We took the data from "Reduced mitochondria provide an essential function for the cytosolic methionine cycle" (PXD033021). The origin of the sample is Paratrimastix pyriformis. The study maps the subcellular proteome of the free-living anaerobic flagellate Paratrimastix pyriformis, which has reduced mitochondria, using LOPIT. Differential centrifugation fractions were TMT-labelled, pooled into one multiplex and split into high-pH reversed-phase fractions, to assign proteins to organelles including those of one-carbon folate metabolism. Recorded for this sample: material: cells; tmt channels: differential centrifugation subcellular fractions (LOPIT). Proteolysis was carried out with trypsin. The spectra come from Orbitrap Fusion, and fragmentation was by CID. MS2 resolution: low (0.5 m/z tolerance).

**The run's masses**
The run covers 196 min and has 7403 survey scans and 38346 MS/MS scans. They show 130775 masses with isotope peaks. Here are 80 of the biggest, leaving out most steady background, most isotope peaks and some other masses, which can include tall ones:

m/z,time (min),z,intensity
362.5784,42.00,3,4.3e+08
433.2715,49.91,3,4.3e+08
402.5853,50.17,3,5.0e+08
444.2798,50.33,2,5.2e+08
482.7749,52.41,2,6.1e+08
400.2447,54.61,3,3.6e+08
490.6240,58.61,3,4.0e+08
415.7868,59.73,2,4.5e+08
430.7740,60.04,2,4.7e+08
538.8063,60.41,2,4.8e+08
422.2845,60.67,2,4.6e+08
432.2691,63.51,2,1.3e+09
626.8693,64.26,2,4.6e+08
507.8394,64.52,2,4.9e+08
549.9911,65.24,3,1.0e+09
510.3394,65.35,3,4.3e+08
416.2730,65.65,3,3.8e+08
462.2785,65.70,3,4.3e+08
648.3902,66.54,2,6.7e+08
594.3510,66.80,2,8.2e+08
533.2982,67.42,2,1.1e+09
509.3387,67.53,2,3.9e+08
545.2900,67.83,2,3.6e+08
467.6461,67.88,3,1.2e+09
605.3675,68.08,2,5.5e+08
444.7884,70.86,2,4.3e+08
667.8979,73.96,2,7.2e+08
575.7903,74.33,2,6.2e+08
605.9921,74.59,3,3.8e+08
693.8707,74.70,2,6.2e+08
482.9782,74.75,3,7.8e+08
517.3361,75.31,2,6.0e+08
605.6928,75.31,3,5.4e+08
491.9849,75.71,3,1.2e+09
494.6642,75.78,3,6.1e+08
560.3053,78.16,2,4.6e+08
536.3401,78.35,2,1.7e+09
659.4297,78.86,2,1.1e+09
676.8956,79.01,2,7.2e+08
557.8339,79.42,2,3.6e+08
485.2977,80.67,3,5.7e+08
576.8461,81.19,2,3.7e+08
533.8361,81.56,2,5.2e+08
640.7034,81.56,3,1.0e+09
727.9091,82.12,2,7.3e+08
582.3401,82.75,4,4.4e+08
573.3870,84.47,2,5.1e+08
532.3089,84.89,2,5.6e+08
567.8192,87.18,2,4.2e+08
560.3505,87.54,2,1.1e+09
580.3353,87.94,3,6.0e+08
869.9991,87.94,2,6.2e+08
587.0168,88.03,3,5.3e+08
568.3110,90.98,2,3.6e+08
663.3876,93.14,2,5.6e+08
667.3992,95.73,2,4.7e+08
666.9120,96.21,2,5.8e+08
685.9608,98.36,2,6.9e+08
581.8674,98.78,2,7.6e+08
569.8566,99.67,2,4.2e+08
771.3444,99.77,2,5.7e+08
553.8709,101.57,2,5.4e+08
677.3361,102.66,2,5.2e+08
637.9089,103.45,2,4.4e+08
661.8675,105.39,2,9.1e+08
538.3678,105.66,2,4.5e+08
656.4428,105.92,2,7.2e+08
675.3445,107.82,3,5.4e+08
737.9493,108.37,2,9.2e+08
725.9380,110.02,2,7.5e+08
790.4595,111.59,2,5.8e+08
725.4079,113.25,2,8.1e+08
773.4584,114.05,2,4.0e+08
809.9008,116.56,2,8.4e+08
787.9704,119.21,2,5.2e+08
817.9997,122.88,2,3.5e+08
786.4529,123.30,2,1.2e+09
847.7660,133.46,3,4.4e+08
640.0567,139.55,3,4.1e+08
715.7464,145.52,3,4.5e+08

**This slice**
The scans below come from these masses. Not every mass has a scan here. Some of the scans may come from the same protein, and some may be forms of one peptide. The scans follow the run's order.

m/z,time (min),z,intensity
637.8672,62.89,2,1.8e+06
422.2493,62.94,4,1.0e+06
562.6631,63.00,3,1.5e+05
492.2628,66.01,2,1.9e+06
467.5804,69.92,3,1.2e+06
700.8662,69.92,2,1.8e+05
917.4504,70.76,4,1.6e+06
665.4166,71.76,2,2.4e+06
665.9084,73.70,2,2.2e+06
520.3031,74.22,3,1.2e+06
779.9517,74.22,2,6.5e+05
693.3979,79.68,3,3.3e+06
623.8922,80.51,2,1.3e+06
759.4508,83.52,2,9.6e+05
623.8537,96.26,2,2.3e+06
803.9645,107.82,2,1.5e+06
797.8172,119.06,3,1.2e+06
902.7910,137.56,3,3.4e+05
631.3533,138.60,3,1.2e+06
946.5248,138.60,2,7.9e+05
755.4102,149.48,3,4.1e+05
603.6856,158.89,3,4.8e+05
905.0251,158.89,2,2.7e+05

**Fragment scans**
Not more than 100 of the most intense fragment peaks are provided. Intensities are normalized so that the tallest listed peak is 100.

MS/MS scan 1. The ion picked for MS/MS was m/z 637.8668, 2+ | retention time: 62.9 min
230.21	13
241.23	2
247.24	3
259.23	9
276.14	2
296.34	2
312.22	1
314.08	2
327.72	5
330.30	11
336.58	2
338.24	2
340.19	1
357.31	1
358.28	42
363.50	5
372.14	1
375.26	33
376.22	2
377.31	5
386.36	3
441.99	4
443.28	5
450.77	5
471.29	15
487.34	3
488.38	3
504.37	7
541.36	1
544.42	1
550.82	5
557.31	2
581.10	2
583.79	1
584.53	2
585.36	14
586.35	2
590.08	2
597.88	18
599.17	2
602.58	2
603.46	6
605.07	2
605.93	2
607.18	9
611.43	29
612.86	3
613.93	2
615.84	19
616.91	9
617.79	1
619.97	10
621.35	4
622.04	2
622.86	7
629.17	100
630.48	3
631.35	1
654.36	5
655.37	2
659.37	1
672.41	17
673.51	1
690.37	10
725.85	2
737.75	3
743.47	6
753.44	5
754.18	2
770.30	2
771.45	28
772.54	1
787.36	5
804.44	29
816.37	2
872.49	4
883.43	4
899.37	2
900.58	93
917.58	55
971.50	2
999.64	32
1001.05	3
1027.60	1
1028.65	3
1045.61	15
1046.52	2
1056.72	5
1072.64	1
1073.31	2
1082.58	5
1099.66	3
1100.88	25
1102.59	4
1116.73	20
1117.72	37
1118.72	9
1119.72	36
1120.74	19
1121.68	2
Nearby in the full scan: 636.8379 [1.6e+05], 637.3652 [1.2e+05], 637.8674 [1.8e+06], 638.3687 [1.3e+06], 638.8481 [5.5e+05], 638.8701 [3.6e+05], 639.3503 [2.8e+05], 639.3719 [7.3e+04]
Best hit: [TMT6plex]-QLNSVEVTR (99%)
Annotated peaks: y2-NH3 at 259.23 | y2 at 276.14 | a1 at 330.30 | b1 at 358.28 | y3 at 375.26 | y3 M+1 at 376.22 | a2 at 443.28 | b2 at 471.29 | y4-NH3 at 487.34 | y4 at 504.37 | b3 at 585.36 | y5 at 603.46 | p-H2O^2 at 629.17 | b4-H2O at 654.36 | b4 at 672.41 | b4 M+1 at 673.51 | y6 at 690.37 | a5 at 743.47 | b5-H2O at 753.44 | b5 at 771.45 | b5 M+1 at 772.54 | y7-NH3 at 787.36 | y7 at 804.44 | a6 at 872.49 | b6-NH3 at 883.43 | b6 at 900.58 | y8 at 917.58 | b7 at 999.64 | b8-H2O at 1082.58

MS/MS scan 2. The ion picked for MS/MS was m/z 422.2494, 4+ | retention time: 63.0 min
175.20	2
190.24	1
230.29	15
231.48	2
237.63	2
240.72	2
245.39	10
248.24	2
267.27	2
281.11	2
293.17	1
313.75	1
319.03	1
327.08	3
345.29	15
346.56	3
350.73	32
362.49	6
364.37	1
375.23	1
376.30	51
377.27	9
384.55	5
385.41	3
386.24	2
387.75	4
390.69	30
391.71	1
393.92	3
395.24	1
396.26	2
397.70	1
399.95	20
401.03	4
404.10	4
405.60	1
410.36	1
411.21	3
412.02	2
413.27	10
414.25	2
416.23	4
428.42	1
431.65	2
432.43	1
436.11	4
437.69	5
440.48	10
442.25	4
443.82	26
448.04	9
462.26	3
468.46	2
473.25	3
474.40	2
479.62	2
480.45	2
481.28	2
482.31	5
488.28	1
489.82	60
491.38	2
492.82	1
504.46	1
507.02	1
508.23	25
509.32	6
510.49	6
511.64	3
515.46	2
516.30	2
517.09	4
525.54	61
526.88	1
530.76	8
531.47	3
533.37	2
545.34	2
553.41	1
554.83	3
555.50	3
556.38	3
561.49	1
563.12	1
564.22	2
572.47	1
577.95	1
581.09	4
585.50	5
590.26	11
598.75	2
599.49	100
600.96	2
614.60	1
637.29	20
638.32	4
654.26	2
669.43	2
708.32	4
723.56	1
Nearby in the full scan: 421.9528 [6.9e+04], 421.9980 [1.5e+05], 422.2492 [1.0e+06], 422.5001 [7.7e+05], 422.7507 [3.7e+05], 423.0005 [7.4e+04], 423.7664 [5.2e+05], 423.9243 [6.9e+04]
Best hit: [TMT6plex]-DYEAVRPHLK[TMT6plex] (99%)
Annotated peaks: y2^2 at 245.39 | b1 at 345.29 | y7^3 at 350.73 | y1 at 376.30 | y1 M+1 at 377.27 | b8^3 at 399.95 | y5^2 at 440.48 | y9^3 at 448.04 | b6^2 at 482.31 | y6^2 at 489.82 | b2 at 508.23 | b2 M+1 at 509.32 | y7^2 at 525.54 | y8^2 or b8-H2O^2 at 590.26 | b8^2 at 599.49 | b3 at 637.29 | b3 M+1 at 638.32 | b4 at 708.32

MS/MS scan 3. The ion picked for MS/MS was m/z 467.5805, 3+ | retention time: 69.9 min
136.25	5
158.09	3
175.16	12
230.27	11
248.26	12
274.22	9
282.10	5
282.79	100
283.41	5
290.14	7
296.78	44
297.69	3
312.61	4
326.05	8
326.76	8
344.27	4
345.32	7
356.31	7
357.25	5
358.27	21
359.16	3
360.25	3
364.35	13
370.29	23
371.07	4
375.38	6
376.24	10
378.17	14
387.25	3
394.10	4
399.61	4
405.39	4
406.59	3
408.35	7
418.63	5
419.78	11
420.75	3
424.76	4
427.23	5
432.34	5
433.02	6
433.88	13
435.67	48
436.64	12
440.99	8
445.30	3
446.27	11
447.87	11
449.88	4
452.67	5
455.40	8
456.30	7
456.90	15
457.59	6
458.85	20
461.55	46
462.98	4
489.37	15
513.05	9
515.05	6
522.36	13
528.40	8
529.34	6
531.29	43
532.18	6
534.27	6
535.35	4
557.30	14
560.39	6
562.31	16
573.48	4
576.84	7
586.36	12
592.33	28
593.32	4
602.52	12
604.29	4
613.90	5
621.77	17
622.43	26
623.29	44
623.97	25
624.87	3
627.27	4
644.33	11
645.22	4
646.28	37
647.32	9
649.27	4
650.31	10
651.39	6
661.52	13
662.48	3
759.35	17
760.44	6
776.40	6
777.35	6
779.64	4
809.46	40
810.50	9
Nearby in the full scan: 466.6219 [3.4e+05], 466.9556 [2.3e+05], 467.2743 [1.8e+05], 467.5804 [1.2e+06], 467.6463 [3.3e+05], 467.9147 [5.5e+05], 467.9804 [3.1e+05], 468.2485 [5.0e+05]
Best hit: [TMT6plex]-QPHYDWGLR (99%)
Annotated peaks: y1-NH3 at 158.09 | y1 at 175.16 | b3^2 at 296.78 | b1 at 358.27 | b1 M+1 at 359.16 | b4^2 at 378.17 | b5^2 at 435.67 | p-H2O^3 at 461.55 | y8^2 at 522.36 | y4 at 531.29 | y4 M+1 at 532.18 | b7^2 at 557.30 | b3 at 592.33 | b3 M+1 at 593.32 | y5 at 646.28 | y5 M+1 at 647.32 | y6 at 809.46 | y6 M+1 at 810.50

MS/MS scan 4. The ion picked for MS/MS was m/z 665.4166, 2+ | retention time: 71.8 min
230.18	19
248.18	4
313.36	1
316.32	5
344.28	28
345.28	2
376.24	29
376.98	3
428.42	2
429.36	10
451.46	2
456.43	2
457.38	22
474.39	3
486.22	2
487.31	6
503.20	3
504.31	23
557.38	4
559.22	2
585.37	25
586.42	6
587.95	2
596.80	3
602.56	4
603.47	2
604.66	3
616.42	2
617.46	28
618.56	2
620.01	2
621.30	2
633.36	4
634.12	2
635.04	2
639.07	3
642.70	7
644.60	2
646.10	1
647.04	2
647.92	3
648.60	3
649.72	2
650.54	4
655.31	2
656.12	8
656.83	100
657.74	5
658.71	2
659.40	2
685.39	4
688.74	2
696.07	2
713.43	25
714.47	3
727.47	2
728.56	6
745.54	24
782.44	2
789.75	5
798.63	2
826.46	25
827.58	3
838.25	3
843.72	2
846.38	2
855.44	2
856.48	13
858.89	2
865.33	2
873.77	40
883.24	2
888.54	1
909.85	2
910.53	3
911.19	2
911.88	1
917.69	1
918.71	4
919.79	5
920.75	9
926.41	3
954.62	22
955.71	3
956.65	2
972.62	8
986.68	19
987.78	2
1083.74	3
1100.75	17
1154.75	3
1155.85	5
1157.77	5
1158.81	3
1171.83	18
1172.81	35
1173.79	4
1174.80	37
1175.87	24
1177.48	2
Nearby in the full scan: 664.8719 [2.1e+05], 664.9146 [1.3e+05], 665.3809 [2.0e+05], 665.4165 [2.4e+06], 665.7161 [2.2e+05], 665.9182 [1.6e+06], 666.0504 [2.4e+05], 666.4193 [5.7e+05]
Best hit: [TMT6plex]-NLQQLQK[TMT6plex] (99%)
Annotated peaks: a1 at 316.32 | b1 at 344.28 | y1 at 376.24 | a2 at 429.36 | b2 at 457.38 | y2-NH3 at 487.31 | y2 at 504.31 | a3 at 557.38 | b3 at 585.37 | b3 M+1 at 586.42 | y3 at 617.46 | y3 M+1 at 618.56 | p-H2O^2 at 656.83 | b4 at 713.43 | b4 M+1 at 714.47 | y4-H2O at 727.47 | y4-NH3 at 728.56 | y4 at 745.54 | b5 at 826.46 | b5 M+1 at 827.58 | y5-NH3 at 856.48 | y5 at 873.77 | b6 at 954.62 | b6 M+1 at 955.71 | y6 at 986.68 | y6 M+1 at 987.78

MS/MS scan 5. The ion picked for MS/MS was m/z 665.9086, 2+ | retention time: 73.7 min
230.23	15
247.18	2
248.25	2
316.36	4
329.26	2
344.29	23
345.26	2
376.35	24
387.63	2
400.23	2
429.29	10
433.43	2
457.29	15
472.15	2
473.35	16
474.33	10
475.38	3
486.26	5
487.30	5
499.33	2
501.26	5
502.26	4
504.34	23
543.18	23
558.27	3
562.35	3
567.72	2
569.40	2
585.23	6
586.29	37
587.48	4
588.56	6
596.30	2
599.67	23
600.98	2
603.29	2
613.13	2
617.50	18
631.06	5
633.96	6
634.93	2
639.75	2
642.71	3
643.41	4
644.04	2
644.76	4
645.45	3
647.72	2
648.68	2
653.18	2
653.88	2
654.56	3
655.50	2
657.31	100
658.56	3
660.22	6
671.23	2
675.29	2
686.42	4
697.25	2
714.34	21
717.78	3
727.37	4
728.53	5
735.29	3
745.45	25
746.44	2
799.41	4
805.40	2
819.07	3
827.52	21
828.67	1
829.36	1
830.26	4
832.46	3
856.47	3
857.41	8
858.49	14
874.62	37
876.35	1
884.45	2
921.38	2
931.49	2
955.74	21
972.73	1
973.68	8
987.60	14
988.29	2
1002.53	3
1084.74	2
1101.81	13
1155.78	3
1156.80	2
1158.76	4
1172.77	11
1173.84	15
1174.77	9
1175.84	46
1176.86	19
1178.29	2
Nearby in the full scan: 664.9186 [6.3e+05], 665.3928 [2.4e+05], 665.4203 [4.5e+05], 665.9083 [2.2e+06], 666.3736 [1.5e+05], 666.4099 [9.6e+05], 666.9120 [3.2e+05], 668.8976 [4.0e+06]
Against scan 4, the neutral mass is about 0.98 Da heavier. Recurring here: scan 4's b1, b2, y1, y2, y3 and y4.
Best hit: [TMT6plex]-NLQ[Deamidated]QLQK[TMT6plex] (98%)
Annotated peaks: a1 at 316.36 | b1 at 344.29 | y1 at 376.35 | a2 at 429.29 | b2 at 457.29 | y2-NH3 at 487.30 | y2 at 504.34 | a3 at 558.27 | b3 at 586.29 | b3 M+1 at 587.48 | y3 at 617.50 | p-H2O^2 at 657.31 | b4 at 714.34 | y4-NH3 at 728.53 | y4 at 745.45 | y4 M+1 at 746.44 | b5 at 827.52 | b5 M+1 at 828.67 | y5 at 874.62 | b6 at 955.74 | y6 at 987.60

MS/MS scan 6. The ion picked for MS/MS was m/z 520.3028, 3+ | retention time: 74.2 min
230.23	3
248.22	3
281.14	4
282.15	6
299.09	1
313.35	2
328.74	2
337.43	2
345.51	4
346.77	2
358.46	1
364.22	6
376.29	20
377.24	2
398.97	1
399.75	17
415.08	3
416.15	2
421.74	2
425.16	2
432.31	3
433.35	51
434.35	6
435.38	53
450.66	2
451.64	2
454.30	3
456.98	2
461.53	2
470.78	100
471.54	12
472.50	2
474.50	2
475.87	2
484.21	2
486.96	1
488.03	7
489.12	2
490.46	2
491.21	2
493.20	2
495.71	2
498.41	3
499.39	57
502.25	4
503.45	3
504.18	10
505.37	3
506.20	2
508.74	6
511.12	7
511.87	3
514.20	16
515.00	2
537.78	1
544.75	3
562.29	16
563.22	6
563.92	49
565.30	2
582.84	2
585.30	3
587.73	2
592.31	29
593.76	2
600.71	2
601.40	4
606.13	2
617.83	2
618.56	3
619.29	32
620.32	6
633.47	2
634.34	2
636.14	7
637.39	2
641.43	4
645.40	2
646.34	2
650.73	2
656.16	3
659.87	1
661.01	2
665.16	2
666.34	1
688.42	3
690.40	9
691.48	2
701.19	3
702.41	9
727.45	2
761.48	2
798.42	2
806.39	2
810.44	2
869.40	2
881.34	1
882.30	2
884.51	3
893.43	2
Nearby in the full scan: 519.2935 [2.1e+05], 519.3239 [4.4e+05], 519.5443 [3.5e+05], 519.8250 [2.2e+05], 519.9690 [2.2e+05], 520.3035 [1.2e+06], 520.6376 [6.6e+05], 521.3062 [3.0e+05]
Best hit: [TMT6plex]-AAAAAAAAAAGEGK[TMT6plex] (99%)
Annotated peaks: b7^2 at 364.22 | y1 at 376.29 | y1 M+1 at 377.24 | b8^2 at 399.75 | y2 at 433.35 | y2 M+1 at 434.35 | b9^2 at 435.38 | b10^2 at 470.78 | b11^2 at 499.39 | y3 at 562.29 | y3 M+1 at 563.22 | b12^2 at 563.92 | b5 at 585.30 | b13^2 at 592.31 | y4 at 619.29 | y4 M+1 at 620.32 | y5 at 690.40 | y5 M+1 at 691.48

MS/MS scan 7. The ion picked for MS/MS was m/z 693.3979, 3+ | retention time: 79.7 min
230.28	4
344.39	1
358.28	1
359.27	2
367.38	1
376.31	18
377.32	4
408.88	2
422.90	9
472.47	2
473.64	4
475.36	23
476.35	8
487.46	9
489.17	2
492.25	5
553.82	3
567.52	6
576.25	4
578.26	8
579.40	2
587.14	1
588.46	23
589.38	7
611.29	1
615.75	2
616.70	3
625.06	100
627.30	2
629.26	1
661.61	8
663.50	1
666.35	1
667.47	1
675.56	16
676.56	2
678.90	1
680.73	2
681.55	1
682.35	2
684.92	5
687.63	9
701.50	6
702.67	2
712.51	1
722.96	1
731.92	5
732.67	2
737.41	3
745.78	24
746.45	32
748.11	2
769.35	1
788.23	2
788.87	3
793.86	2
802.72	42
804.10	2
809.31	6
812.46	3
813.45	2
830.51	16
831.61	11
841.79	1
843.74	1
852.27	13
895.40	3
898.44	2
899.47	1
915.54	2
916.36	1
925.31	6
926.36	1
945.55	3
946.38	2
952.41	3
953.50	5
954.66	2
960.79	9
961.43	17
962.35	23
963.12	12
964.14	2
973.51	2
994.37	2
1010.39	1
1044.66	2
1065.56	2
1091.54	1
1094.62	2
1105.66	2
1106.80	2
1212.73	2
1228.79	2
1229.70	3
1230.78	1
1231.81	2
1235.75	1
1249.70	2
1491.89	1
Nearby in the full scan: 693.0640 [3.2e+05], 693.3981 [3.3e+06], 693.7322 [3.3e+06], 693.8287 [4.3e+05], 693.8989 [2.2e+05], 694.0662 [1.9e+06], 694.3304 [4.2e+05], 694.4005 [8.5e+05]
Best hit: [TMT6plex]-K[TMT6plex]QEEC[Carbamidomethyl]DELLVK[TMT6plex] (99%)
Annotated peaks: y1-NH3 at 359.27 | y1 at 376.31 | y1 M+1 at 377.32 | b3^2 at 422.90 | y2 at 475.36 | y2 M+1 at 476.35 | b4^2 at 487.46 | b5^2 at 567.52 | y3 at 588.46 | y3 M+1 at 589.38 | b6^2 at 625.06 | y4 at 701.50 | y4 M+1 at 702.67 | b8^2 at 745.78 | y10^2 at 746.45 | b9^2 at 802.72 | y5 at 830.51 | y5 M+1 at 831.61 | b10^2 at 852.27 | y6 at 945.55 | y6 M+1 at 946.38 | y7 at 1105.66

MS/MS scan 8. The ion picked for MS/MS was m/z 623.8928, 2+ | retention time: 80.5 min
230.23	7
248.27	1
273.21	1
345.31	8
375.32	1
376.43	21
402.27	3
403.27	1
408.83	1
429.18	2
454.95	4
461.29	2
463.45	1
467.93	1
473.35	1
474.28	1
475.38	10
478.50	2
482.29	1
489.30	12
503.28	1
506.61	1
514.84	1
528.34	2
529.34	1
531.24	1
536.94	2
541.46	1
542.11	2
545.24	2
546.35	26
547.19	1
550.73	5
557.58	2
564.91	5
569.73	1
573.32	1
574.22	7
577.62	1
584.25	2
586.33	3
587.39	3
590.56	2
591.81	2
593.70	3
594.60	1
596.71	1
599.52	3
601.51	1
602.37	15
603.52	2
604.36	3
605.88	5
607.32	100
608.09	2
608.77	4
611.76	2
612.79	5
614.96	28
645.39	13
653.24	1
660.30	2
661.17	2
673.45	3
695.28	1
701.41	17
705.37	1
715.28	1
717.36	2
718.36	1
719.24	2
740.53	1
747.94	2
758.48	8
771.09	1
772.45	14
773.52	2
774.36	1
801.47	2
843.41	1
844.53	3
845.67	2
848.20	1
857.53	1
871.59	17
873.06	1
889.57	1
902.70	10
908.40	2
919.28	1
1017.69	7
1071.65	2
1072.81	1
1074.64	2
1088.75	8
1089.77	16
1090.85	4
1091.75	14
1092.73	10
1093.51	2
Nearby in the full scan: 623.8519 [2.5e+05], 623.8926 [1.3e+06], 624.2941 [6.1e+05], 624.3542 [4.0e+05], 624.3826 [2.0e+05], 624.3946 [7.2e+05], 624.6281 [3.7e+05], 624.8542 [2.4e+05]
Best hit: [TMT6plex]-DGSLVAVK[TMT6plex] (99%)
Annotated peaks: b1 at 345.31 | y1 at 376.43 | b2 at 402.27 | a3 at 461.29 | y2 at 475.38 | b3 at 489.30 | y3 at 546.35 | y3 M+1 at 547.19 | b4 at 602.37 | b4 M+1 at 603.52 | p-H2O^2 at 614.96 | y4 at 645.39 | a5 at 673.45 | b5 at 701.41 | y5 at 758.48 | b6 at 772.45 | b6 M+1 at 773.52 | b7 at 871.59 | y7 at 902.70

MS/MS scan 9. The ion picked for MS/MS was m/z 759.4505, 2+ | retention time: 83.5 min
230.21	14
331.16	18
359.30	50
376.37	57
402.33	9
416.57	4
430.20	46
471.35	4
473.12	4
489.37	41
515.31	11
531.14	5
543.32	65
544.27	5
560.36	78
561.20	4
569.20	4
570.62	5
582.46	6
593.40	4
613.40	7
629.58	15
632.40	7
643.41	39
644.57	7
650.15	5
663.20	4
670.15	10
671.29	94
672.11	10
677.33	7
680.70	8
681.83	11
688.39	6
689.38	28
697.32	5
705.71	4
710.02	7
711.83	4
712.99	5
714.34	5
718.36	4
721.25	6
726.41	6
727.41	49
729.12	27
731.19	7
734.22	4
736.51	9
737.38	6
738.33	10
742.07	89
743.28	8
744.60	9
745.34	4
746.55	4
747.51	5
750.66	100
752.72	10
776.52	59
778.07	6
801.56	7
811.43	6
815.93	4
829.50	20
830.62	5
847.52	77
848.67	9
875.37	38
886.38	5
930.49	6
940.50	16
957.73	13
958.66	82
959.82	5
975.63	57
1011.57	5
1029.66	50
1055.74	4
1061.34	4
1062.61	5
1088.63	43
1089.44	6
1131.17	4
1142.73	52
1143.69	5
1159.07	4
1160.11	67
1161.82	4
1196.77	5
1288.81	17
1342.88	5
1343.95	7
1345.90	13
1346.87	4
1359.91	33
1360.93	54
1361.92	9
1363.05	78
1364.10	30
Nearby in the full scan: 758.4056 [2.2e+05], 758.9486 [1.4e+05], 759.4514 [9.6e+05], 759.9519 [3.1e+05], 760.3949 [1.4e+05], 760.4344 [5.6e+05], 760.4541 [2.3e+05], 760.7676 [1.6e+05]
Best hit: [TMT6plex]-EALQASEALK[TMT6plex] (99%)
Annotated peaks: a1 at 331.16 | b1 at 359.30 | y1 at 376.37 | a2 at 402.33 | b2 at 430.20 | y2-H2O at 471.35 | y2 at 489.37 | a3 at 515.31 | b3 at 543.32 | b3 M+1 at 544.27 | y3 at 560.36 | y3 M+1 at 561.20 | a4 at 643.41 | b4 at 671.29 | b4 M+1 at 672.11 | y4 at 689.38 | p-H2O^2 at 750.66 | y5 at 776.52 | b6-H2O at 811.43 | b6 at 829.50 | y6 at 847.52 | y6 M+1 at 848.67 | a7 at 930.49 | b7-H2O at 940.50 | b7 at 958.66 | b7 M+1 at 959.82 | y7 at 975.63 | b8-H2O at 1011.57 | b8 at 1029.66 | y8 at 1088.63 | y8 M+1 at 1089.44 | b9 at 1142.73 | b9 M+1 at 1143.69

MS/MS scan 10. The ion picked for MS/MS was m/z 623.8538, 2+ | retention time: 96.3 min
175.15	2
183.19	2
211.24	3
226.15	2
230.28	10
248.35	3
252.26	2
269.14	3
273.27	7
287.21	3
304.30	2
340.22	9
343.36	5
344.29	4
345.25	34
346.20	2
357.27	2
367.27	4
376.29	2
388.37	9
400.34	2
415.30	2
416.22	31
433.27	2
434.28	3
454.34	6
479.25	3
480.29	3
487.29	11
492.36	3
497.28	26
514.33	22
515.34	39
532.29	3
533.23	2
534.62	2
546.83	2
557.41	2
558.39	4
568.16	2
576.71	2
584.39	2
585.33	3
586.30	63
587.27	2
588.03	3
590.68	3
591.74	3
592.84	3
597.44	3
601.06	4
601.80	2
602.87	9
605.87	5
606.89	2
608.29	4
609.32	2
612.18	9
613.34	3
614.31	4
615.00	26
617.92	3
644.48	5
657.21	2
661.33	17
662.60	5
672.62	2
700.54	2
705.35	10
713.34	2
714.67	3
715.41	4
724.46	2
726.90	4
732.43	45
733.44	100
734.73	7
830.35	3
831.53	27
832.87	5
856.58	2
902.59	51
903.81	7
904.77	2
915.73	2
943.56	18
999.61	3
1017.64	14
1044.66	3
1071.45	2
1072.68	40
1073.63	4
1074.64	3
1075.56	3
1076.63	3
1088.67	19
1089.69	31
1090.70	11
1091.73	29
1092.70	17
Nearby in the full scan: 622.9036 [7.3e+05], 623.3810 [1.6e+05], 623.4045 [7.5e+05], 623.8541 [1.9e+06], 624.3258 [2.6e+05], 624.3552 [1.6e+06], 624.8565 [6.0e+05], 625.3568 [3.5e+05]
Best hit: [TMT6plex]-DAVAFPLER (99%)
Annotated peaks: y1 at 175.15 | y2-NH3 at 287.21 | y2 at 304.30 | b1 at 345.25 | a2 at 388.37 | b2 at 416.22 | a3 at 487.29 | b3-H2O or y4-NH3 at 497.28 | y4 at 514.33 | b3 at 515.34 | a4 at 558.39 | b4 at 586.30 | b4 M+1 at 587.27 | p-H2O^2 at 615.00 | y5 at 661.33 | y6 at 732.43 | b5 at 733.44 | y7 at 831.53 | y8 at 902.59 | b7 at 943.56 | a8 at 1044.66 | b8 at 1072.68 | b8 M+1 at 1073.63

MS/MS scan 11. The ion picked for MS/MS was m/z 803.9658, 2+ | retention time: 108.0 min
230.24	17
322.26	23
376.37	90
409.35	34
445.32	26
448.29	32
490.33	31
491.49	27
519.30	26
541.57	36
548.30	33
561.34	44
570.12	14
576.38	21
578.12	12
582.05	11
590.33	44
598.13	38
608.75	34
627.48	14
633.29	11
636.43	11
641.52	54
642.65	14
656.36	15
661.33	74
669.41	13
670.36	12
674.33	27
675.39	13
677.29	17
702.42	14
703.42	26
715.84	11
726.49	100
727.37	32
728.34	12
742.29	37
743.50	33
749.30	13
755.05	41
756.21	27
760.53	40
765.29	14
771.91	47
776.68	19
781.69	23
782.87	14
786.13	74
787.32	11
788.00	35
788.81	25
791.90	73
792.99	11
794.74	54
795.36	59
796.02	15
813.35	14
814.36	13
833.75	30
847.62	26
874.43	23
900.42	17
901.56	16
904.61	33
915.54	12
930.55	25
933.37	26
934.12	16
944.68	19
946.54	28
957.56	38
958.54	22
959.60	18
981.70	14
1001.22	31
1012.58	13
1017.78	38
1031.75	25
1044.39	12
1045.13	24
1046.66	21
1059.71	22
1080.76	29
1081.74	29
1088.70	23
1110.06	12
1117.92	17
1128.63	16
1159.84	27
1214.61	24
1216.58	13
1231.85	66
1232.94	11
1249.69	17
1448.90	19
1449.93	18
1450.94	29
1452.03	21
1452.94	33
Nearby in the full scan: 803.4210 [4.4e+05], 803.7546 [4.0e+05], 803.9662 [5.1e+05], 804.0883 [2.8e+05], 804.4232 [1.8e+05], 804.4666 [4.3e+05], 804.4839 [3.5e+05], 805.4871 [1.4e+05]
Best hit: [TMT6plex]-SMAALTEIANK[TMT6plex] (99%)
Annotated peaks: y1 at 376.37 | b2 at 448.29 | y2 at 490.33 | b3 at 519.30 | y3 at 561.34 | b4 at 590.33 | y4 at 674.33 | y4 M+1 at 675.39 | b5 at 703.42 | p-H2O^2 at 795.36 | y6 at 904.61 | b7-H2O at 915.54 | b7 at 933.37 | y7 at 1017.78 | b8 at 1046.66 | y8 at 1088.70 | y9 at 1159.84 | b10-NH3 at 1214.61 | b10 at 1231.85 | b10 M+1 at 1232.94

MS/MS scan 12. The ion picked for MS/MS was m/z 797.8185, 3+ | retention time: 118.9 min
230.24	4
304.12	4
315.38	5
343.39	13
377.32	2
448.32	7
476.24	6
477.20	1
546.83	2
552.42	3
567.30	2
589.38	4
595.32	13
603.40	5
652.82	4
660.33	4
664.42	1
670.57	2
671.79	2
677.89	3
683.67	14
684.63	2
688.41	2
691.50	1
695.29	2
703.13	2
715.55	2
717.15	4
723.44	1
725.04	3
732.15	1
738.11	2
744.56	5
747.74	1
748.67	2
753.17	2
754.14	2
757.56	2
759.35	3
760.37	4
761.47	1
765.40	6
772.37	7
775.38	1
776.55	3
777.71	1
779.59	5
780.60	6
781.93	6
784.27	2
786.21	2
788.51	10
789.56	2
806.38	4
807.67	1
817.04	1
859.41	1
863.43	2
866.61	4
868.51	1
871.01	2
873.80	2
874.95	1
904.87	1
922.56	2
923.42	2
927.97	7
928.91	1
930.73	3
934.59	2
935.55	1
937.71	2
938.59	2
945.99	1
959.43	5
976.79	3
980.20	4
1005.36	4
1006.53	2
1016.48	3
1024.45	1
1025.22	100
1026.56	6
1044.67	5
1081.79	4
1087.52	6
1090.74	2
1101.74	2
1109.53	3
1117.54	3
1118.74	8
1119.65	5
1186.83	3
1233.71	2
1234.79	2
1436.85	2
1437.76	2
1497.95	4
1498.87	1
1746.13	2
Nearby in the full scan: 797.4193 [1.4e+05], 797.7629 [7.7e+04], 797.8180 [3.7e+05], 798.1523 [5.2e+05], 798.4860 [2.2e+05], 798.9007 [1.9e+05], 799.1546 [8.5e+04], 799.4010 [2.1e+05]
Best hit: [TMT6plex]-IPPK[TMT6plex]PTLVQSIVQVEER (99%)
Annotated peaks: y2 at 304.12 | a1 at 315.38 | b1 at 343.39 | b7^2 at 603.40 | y5 at 660.33 | y16^3 at 683.67 | b9^2 at 717.15 | y6 at 759.35 | y14^2 at 927.97 | b13^2 at 930.73 | y8 at 959.43 | y15^2 at 976.79 | b14^2 at 980.20 | y16^2 at 1025.22 | b15^2 at 1044.67 | y9 at 1087.52 | y10 at 1186.83 | y13 at 1497.95 | y13 M+1 at 1498.87

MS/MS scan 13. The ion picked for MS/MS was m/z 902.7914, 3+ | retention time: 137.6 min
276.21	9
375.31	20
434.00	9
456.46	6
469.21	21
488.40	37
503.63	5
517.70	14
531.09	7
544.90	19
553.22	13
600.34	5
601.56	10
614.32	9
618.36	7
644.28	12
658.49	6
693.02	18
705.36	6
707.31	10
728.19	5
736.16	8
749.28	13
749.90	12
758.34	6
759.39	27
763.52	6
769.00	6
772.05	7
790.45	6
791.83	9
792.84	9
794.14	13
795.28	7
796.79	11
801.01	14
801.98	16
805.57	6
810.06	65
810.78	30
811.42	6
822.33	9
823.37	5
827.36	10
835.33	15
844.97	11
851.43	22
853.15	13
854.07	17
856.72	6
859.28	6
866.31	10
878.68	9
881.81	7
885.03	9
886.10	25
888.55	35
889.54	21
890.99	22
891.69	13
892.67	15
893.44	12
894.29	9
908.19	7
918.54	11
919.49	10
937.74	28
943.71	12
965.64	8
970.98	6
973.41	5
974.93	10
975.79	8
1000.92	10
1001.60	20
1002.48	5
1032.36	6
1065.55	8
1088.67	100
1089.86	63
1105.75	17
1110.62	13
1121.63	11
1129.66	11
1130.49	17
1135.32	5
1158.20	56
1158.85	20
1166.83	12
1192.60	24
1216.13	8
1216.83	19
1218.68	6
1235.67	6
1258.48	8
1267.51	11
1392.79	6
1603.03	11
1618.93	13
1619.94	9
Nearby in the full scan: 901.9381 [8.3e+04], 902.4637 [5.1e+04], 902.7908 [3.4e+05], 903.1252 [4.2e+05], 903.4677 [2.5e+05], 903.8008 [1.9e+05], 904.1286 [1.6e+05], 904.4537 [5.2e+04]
Best hit: [TMT6plex]-EWTGSQGLPNDGFSIEN[Deamidated]GVLVTR (98%)
Annotated peaks: y2 at 276.21 | y3 at 375.31 | y4 at 488.40 | y10^2 or b8^2 at 544.90 | y7 at 759.39 | b5 at 790.45 | b13-H2O^2 or y15-H2O^2 at 801.01 | b13^2 or y15^2 at 810.06 | y8 at 888.55 | y8 M+1 at 889.54 | b6 at 918.54 | b16-H2O^2 at 965.64 | y9 at 1001.60 | y10 or b8 at 1088.67 | b20^2 at 1166.83 | b21^2 at 1216.13 | y11-NH3 at 1218.68 | y11 at 1235.67 | y15 or b13 at 1618.93

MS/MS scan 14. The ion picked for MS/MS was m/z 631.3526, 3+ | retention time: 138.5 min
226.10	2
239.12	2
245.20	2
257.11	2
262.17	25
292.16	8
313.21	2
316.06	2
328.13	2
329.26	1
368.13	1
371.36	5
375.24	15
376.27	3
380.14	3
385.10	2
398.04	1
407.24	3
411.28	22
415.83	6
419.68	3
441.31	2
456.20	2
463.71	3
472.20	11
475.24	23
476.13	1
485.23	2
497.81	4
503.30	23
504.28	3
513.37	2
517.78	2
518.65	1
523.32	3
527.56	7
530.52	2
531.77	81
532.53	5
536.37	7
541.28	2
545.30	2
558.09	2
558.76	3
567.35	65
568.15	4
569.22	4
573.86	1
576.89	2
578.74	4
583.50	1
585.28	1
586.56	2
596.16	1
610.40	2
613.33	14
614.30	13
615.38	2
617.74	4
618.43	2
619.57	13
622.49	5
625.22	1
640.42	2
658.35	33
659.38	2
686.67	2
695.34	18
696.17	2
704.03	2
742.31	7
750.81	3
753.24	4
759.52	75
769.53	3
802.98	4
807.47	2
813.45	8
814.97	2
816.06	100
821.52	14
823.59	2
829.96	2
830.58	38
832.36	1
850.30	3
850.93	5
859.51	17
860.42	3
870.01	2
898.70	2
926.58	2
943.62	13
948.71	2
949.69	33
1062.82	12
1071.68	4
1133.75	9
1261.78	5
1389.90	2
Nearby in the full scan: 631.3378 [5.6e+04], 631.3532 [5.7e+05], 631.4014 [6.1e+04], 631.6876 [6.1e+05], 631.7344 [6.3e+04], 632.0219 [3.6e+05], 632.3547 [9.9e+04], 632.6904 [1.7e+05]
Best hit: [TMT6plex]-VDTLYQLAQQQLSR (99%)
Annotated peaks: y2 at 262.17 | y3 at 375.24 | y3 M+1 at 376.27 | b5^2 at 411.28 | y7^2 at 415.83 | y8^2 at 472.20 | b6^2 at 475.24 | y4 at 503.30 | y4 M+1 at 504.28 | b7^2 at 531.77 | y9^2 at 536.37 | b3 at 545.30 | b8^2 at 567.35 | y5-H2O at 613.33 | b9-H2O^2 at 622.49 | b4 at 658.35 | b4 M+1 at 659.38 | b10^2 at 695.34 | y6 at 759.52 | y7-NH3 at 813.45 | b12^2 at 816.06 | b5 at 821.52 | y7 at 830.58 | b13^2 at 859.51 | y8 at 943.62 | b6 at 949.69 | b7 at 1062.82 | y9 at 1071.68 | b8 at 1133.75 | b9 at 1261.78

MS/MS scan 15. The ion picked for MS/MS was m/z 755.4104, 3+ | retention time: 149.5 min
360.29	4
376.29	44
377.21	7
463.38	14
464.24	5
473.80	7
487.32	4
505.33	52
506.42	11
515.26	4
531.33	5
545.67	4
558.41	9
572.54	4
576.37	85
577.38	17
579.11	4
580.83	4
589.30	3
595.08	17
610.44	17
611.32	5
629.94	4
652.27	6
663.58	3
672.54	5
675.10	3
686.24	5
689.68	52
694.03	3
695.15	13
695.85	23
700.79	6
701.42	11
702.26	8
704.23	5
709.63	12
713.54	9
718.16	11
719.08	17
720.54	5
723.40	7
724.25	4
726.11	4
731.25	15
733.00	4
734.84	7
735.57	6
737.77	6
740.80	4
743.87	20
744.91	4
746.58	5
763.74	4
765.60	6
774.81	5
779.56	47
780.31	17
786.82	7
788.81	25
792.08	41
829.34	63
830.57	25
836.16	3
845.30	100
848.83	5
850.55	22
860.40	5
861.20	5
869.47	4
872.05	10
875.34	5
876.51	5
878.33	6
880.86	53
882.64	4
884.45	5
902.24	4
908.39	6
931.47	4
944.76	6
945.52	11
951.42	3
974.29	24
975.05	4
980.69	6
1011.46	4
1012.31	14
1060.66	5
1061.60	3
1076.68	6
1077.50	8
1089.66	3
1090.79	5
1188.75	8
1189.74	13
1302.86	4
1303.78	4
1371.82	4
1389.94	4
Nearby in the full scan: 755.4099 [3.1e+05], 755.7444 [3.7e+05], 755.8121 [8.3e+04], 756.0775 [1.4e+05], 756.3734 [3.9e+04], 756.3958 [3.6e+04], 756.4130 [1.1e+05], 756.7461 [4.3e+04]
Best hit: [TMT6plex]-DLGWQPYVNSWLAEK[TMT6plex] (99%)
Annotated peaks: y1 at 376.29 | y1 M+1 at 377.21 | y2 at 505.33 | y2 M+1 at 506.42 | b3 at 515.26 | y3-H2O at 558.41 | y3 at 576.37 | y3 M+1 at 577.38 | b8^2 at 595.08 | b10^2 at 695.85 | b4 at 701.42 | y10-H2O^2 at 709.63 | y10^2 at 718.16 | b11-H2O^2 at 779.56 | b11^2 at 788.81 | b5 at 829.34 | b12^2 at 845.30 | b13^2 at 880.86 | y7 at 1076.68 | b7 at 1089.66 | b8 at 1188.75

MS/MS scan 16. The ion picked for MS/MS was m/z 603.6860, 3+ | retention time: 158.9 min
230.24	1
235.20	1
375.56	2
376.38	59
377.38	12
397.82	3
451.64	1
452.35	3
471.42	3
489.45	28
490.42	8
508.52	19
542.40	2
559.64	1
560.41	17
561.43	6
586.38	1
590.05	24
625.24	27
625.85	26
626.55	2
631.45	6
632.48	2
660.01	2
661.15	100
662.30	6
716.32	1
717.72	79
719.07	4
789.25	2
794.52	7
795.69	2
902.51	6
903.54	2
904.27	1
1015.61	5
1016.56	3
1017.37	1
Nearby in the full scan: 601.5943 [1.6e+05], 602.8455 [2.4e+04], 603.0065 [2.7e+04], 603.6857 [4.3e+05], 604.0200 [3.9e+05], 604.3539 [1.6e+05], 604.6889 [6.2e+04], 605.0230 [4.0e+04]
Best hit: [TMT6plex]-DTVDELIYAALK[TMT6plex] (99%)
Annotated peaks: y1 at 376.38 | y1 M+1 at 377.38 | y5^2 at 397.82 | y2-H2O at 471.42 | y2 at 489.45 | y2 M+1 at 490.42 | b7^2 at 508.52 | y3 at 560.41 | y3 M+1 at 561.43 | b8^2 at 590.05 | b9^2 at 625.24 | y4 at 631.45 | y4 M+1 at 632.48 | b10^2 at 661.15 | b11^2 at 717.72 | y5 at 794.52 | y5 M+1 at 795.69 | b6 at 902.51 | b6 M+1 at 903.54 | b7 at 1015.61 | b7 M+1 at 1016.56

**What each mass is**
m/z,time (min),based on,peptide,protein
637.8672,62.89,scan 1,[TMT6plex]-QLNSVEVTR,Dynein heavy chain 2 (A0ABQ8UCZ1)
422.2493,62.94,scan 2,[TMT6plex]-DYEAVRPHLK[TMT6plex],Dynein heavy chain 2 (A0ABQ8UCZ1)
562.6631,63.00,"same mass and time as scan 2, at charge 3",[TMT6plex]-DYEAVRPHLK[TMT6plex],Dynein heavy chain 2 (A0ABQ8UCZ1)
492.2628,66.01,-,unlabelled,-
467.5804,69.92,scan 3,[TMT6plex]-QPHYDWGLR,Dynein heavy chain 2 (A0ABQ8UCZ1)
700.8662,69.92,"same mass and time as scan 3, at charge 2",[TMT6plex]-QPHYDWGLR,Dynein heavy chain 2 (A0ABQ8UCZ1)
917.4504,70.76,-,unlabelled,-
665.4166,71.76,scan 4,[TMT6plex]-NLQQLQK[TMT6plex],Dynein heavy chain 2 (A0ABQ8UCZ1)
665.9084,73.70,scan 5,[TMT6plex]-NLQ[Deamidated]QLQK[TMT6plex],Dynein heavy chain 2 (A0ABQ8UCZ1)
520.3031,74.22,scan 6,[TMT6plex]-AAAAAAAAAAGEGK[TMT6plex],Dynein heavy chain 2 (A0ABQ8UCZ1)
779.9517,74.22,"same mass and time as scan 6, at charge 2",[TMT6plex]-AAAAAAAAAAGEGK[TMT6plex],Dynein heavy chain 2 (A0ABQ8UCZ1)
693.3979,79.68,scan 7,[TMT6plex]-K[TMT6plex]QEEC[Carbamidomethyl]DELLVK[TMT6plex],Dynein heavy chain 2 (A0ABQ8UCZ1)
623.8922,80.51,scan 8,[TMT6plex]-DGSLVAVK[TMT6plex],Dynein heavy chain 2 (A0ABQ8UCZ1)
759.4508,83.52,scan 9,[TMT6plex]-EALQASEALK[TMT6plex],Dynein heavy chain 2 (A0ABQ8UCZ1)
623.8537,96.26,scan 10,[TMT6plex]-DAVAFPLER,Dynein heavy chain 2 (A0ABQ8UCZ1)
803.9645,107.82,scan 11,[TMT6plex]-SMAALTEIANK[TMT6plex],Dynein heavy chain 2 (A0ABQ8UCZ1)
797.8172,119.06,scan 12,[TMT6plex]-IPPK[TMT6plex]PTLVQSIVQVEER,Dynein heavy chain 2 (A0ABQ8UCZ1)
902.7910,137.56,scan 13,[TMT6plex]-EWTGSQGLPNDGFSIEN[Deamidated]GVLVTR,Dynein heavy chain 2 (A0ABQ8UCZ1)
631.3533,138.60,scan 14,[TMT6plex]-VDTLYQLAQQQLSR,Dynein heavy chain 2 (A0ABQ8UCZ1)
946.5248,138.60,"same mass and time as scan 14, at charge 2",[TMT6plex]-VDTLYQLAQQQLSR,Dynein heavy chain 2 (A0ABQ8UCZ1)
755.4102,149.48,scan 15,[TMT6plex]-DLGWQPYVNSWLAEK[TMT6plex],Dynein heavy chain 2 (A0ABQ8UCZ1)
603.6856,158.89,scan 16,[TMT6plex]-DTVDELIYAALK[TMT6plex],Dynein heavy chain 2 (A0ABQ8UCZ1)
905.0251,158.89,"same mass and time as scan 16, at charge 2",[TMT6plex]-DTVDELIYAALK[TMT6plex],Dynein heavy chain 2 (A0ABQ8UCZ1)

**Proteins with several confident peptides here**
- Scans 1, 2, 3, 4, 5, 6, 7, 8, 9, 10, 11, 12, 13, 14, 15 and 16: 15 peptides of Dynein heavy chain 2 (PAPYR_7518, A0ABQ8UCZ1). These scans cover residues 63-73, 154-162, 370-376, 841-854, 862-878, 933-944, 1396-1403, 1857-1866, 1897-1905, 2276-2298, 2599-2613, 3419-3429, 3638-3647 and 3746-3768 of its 3823 residues.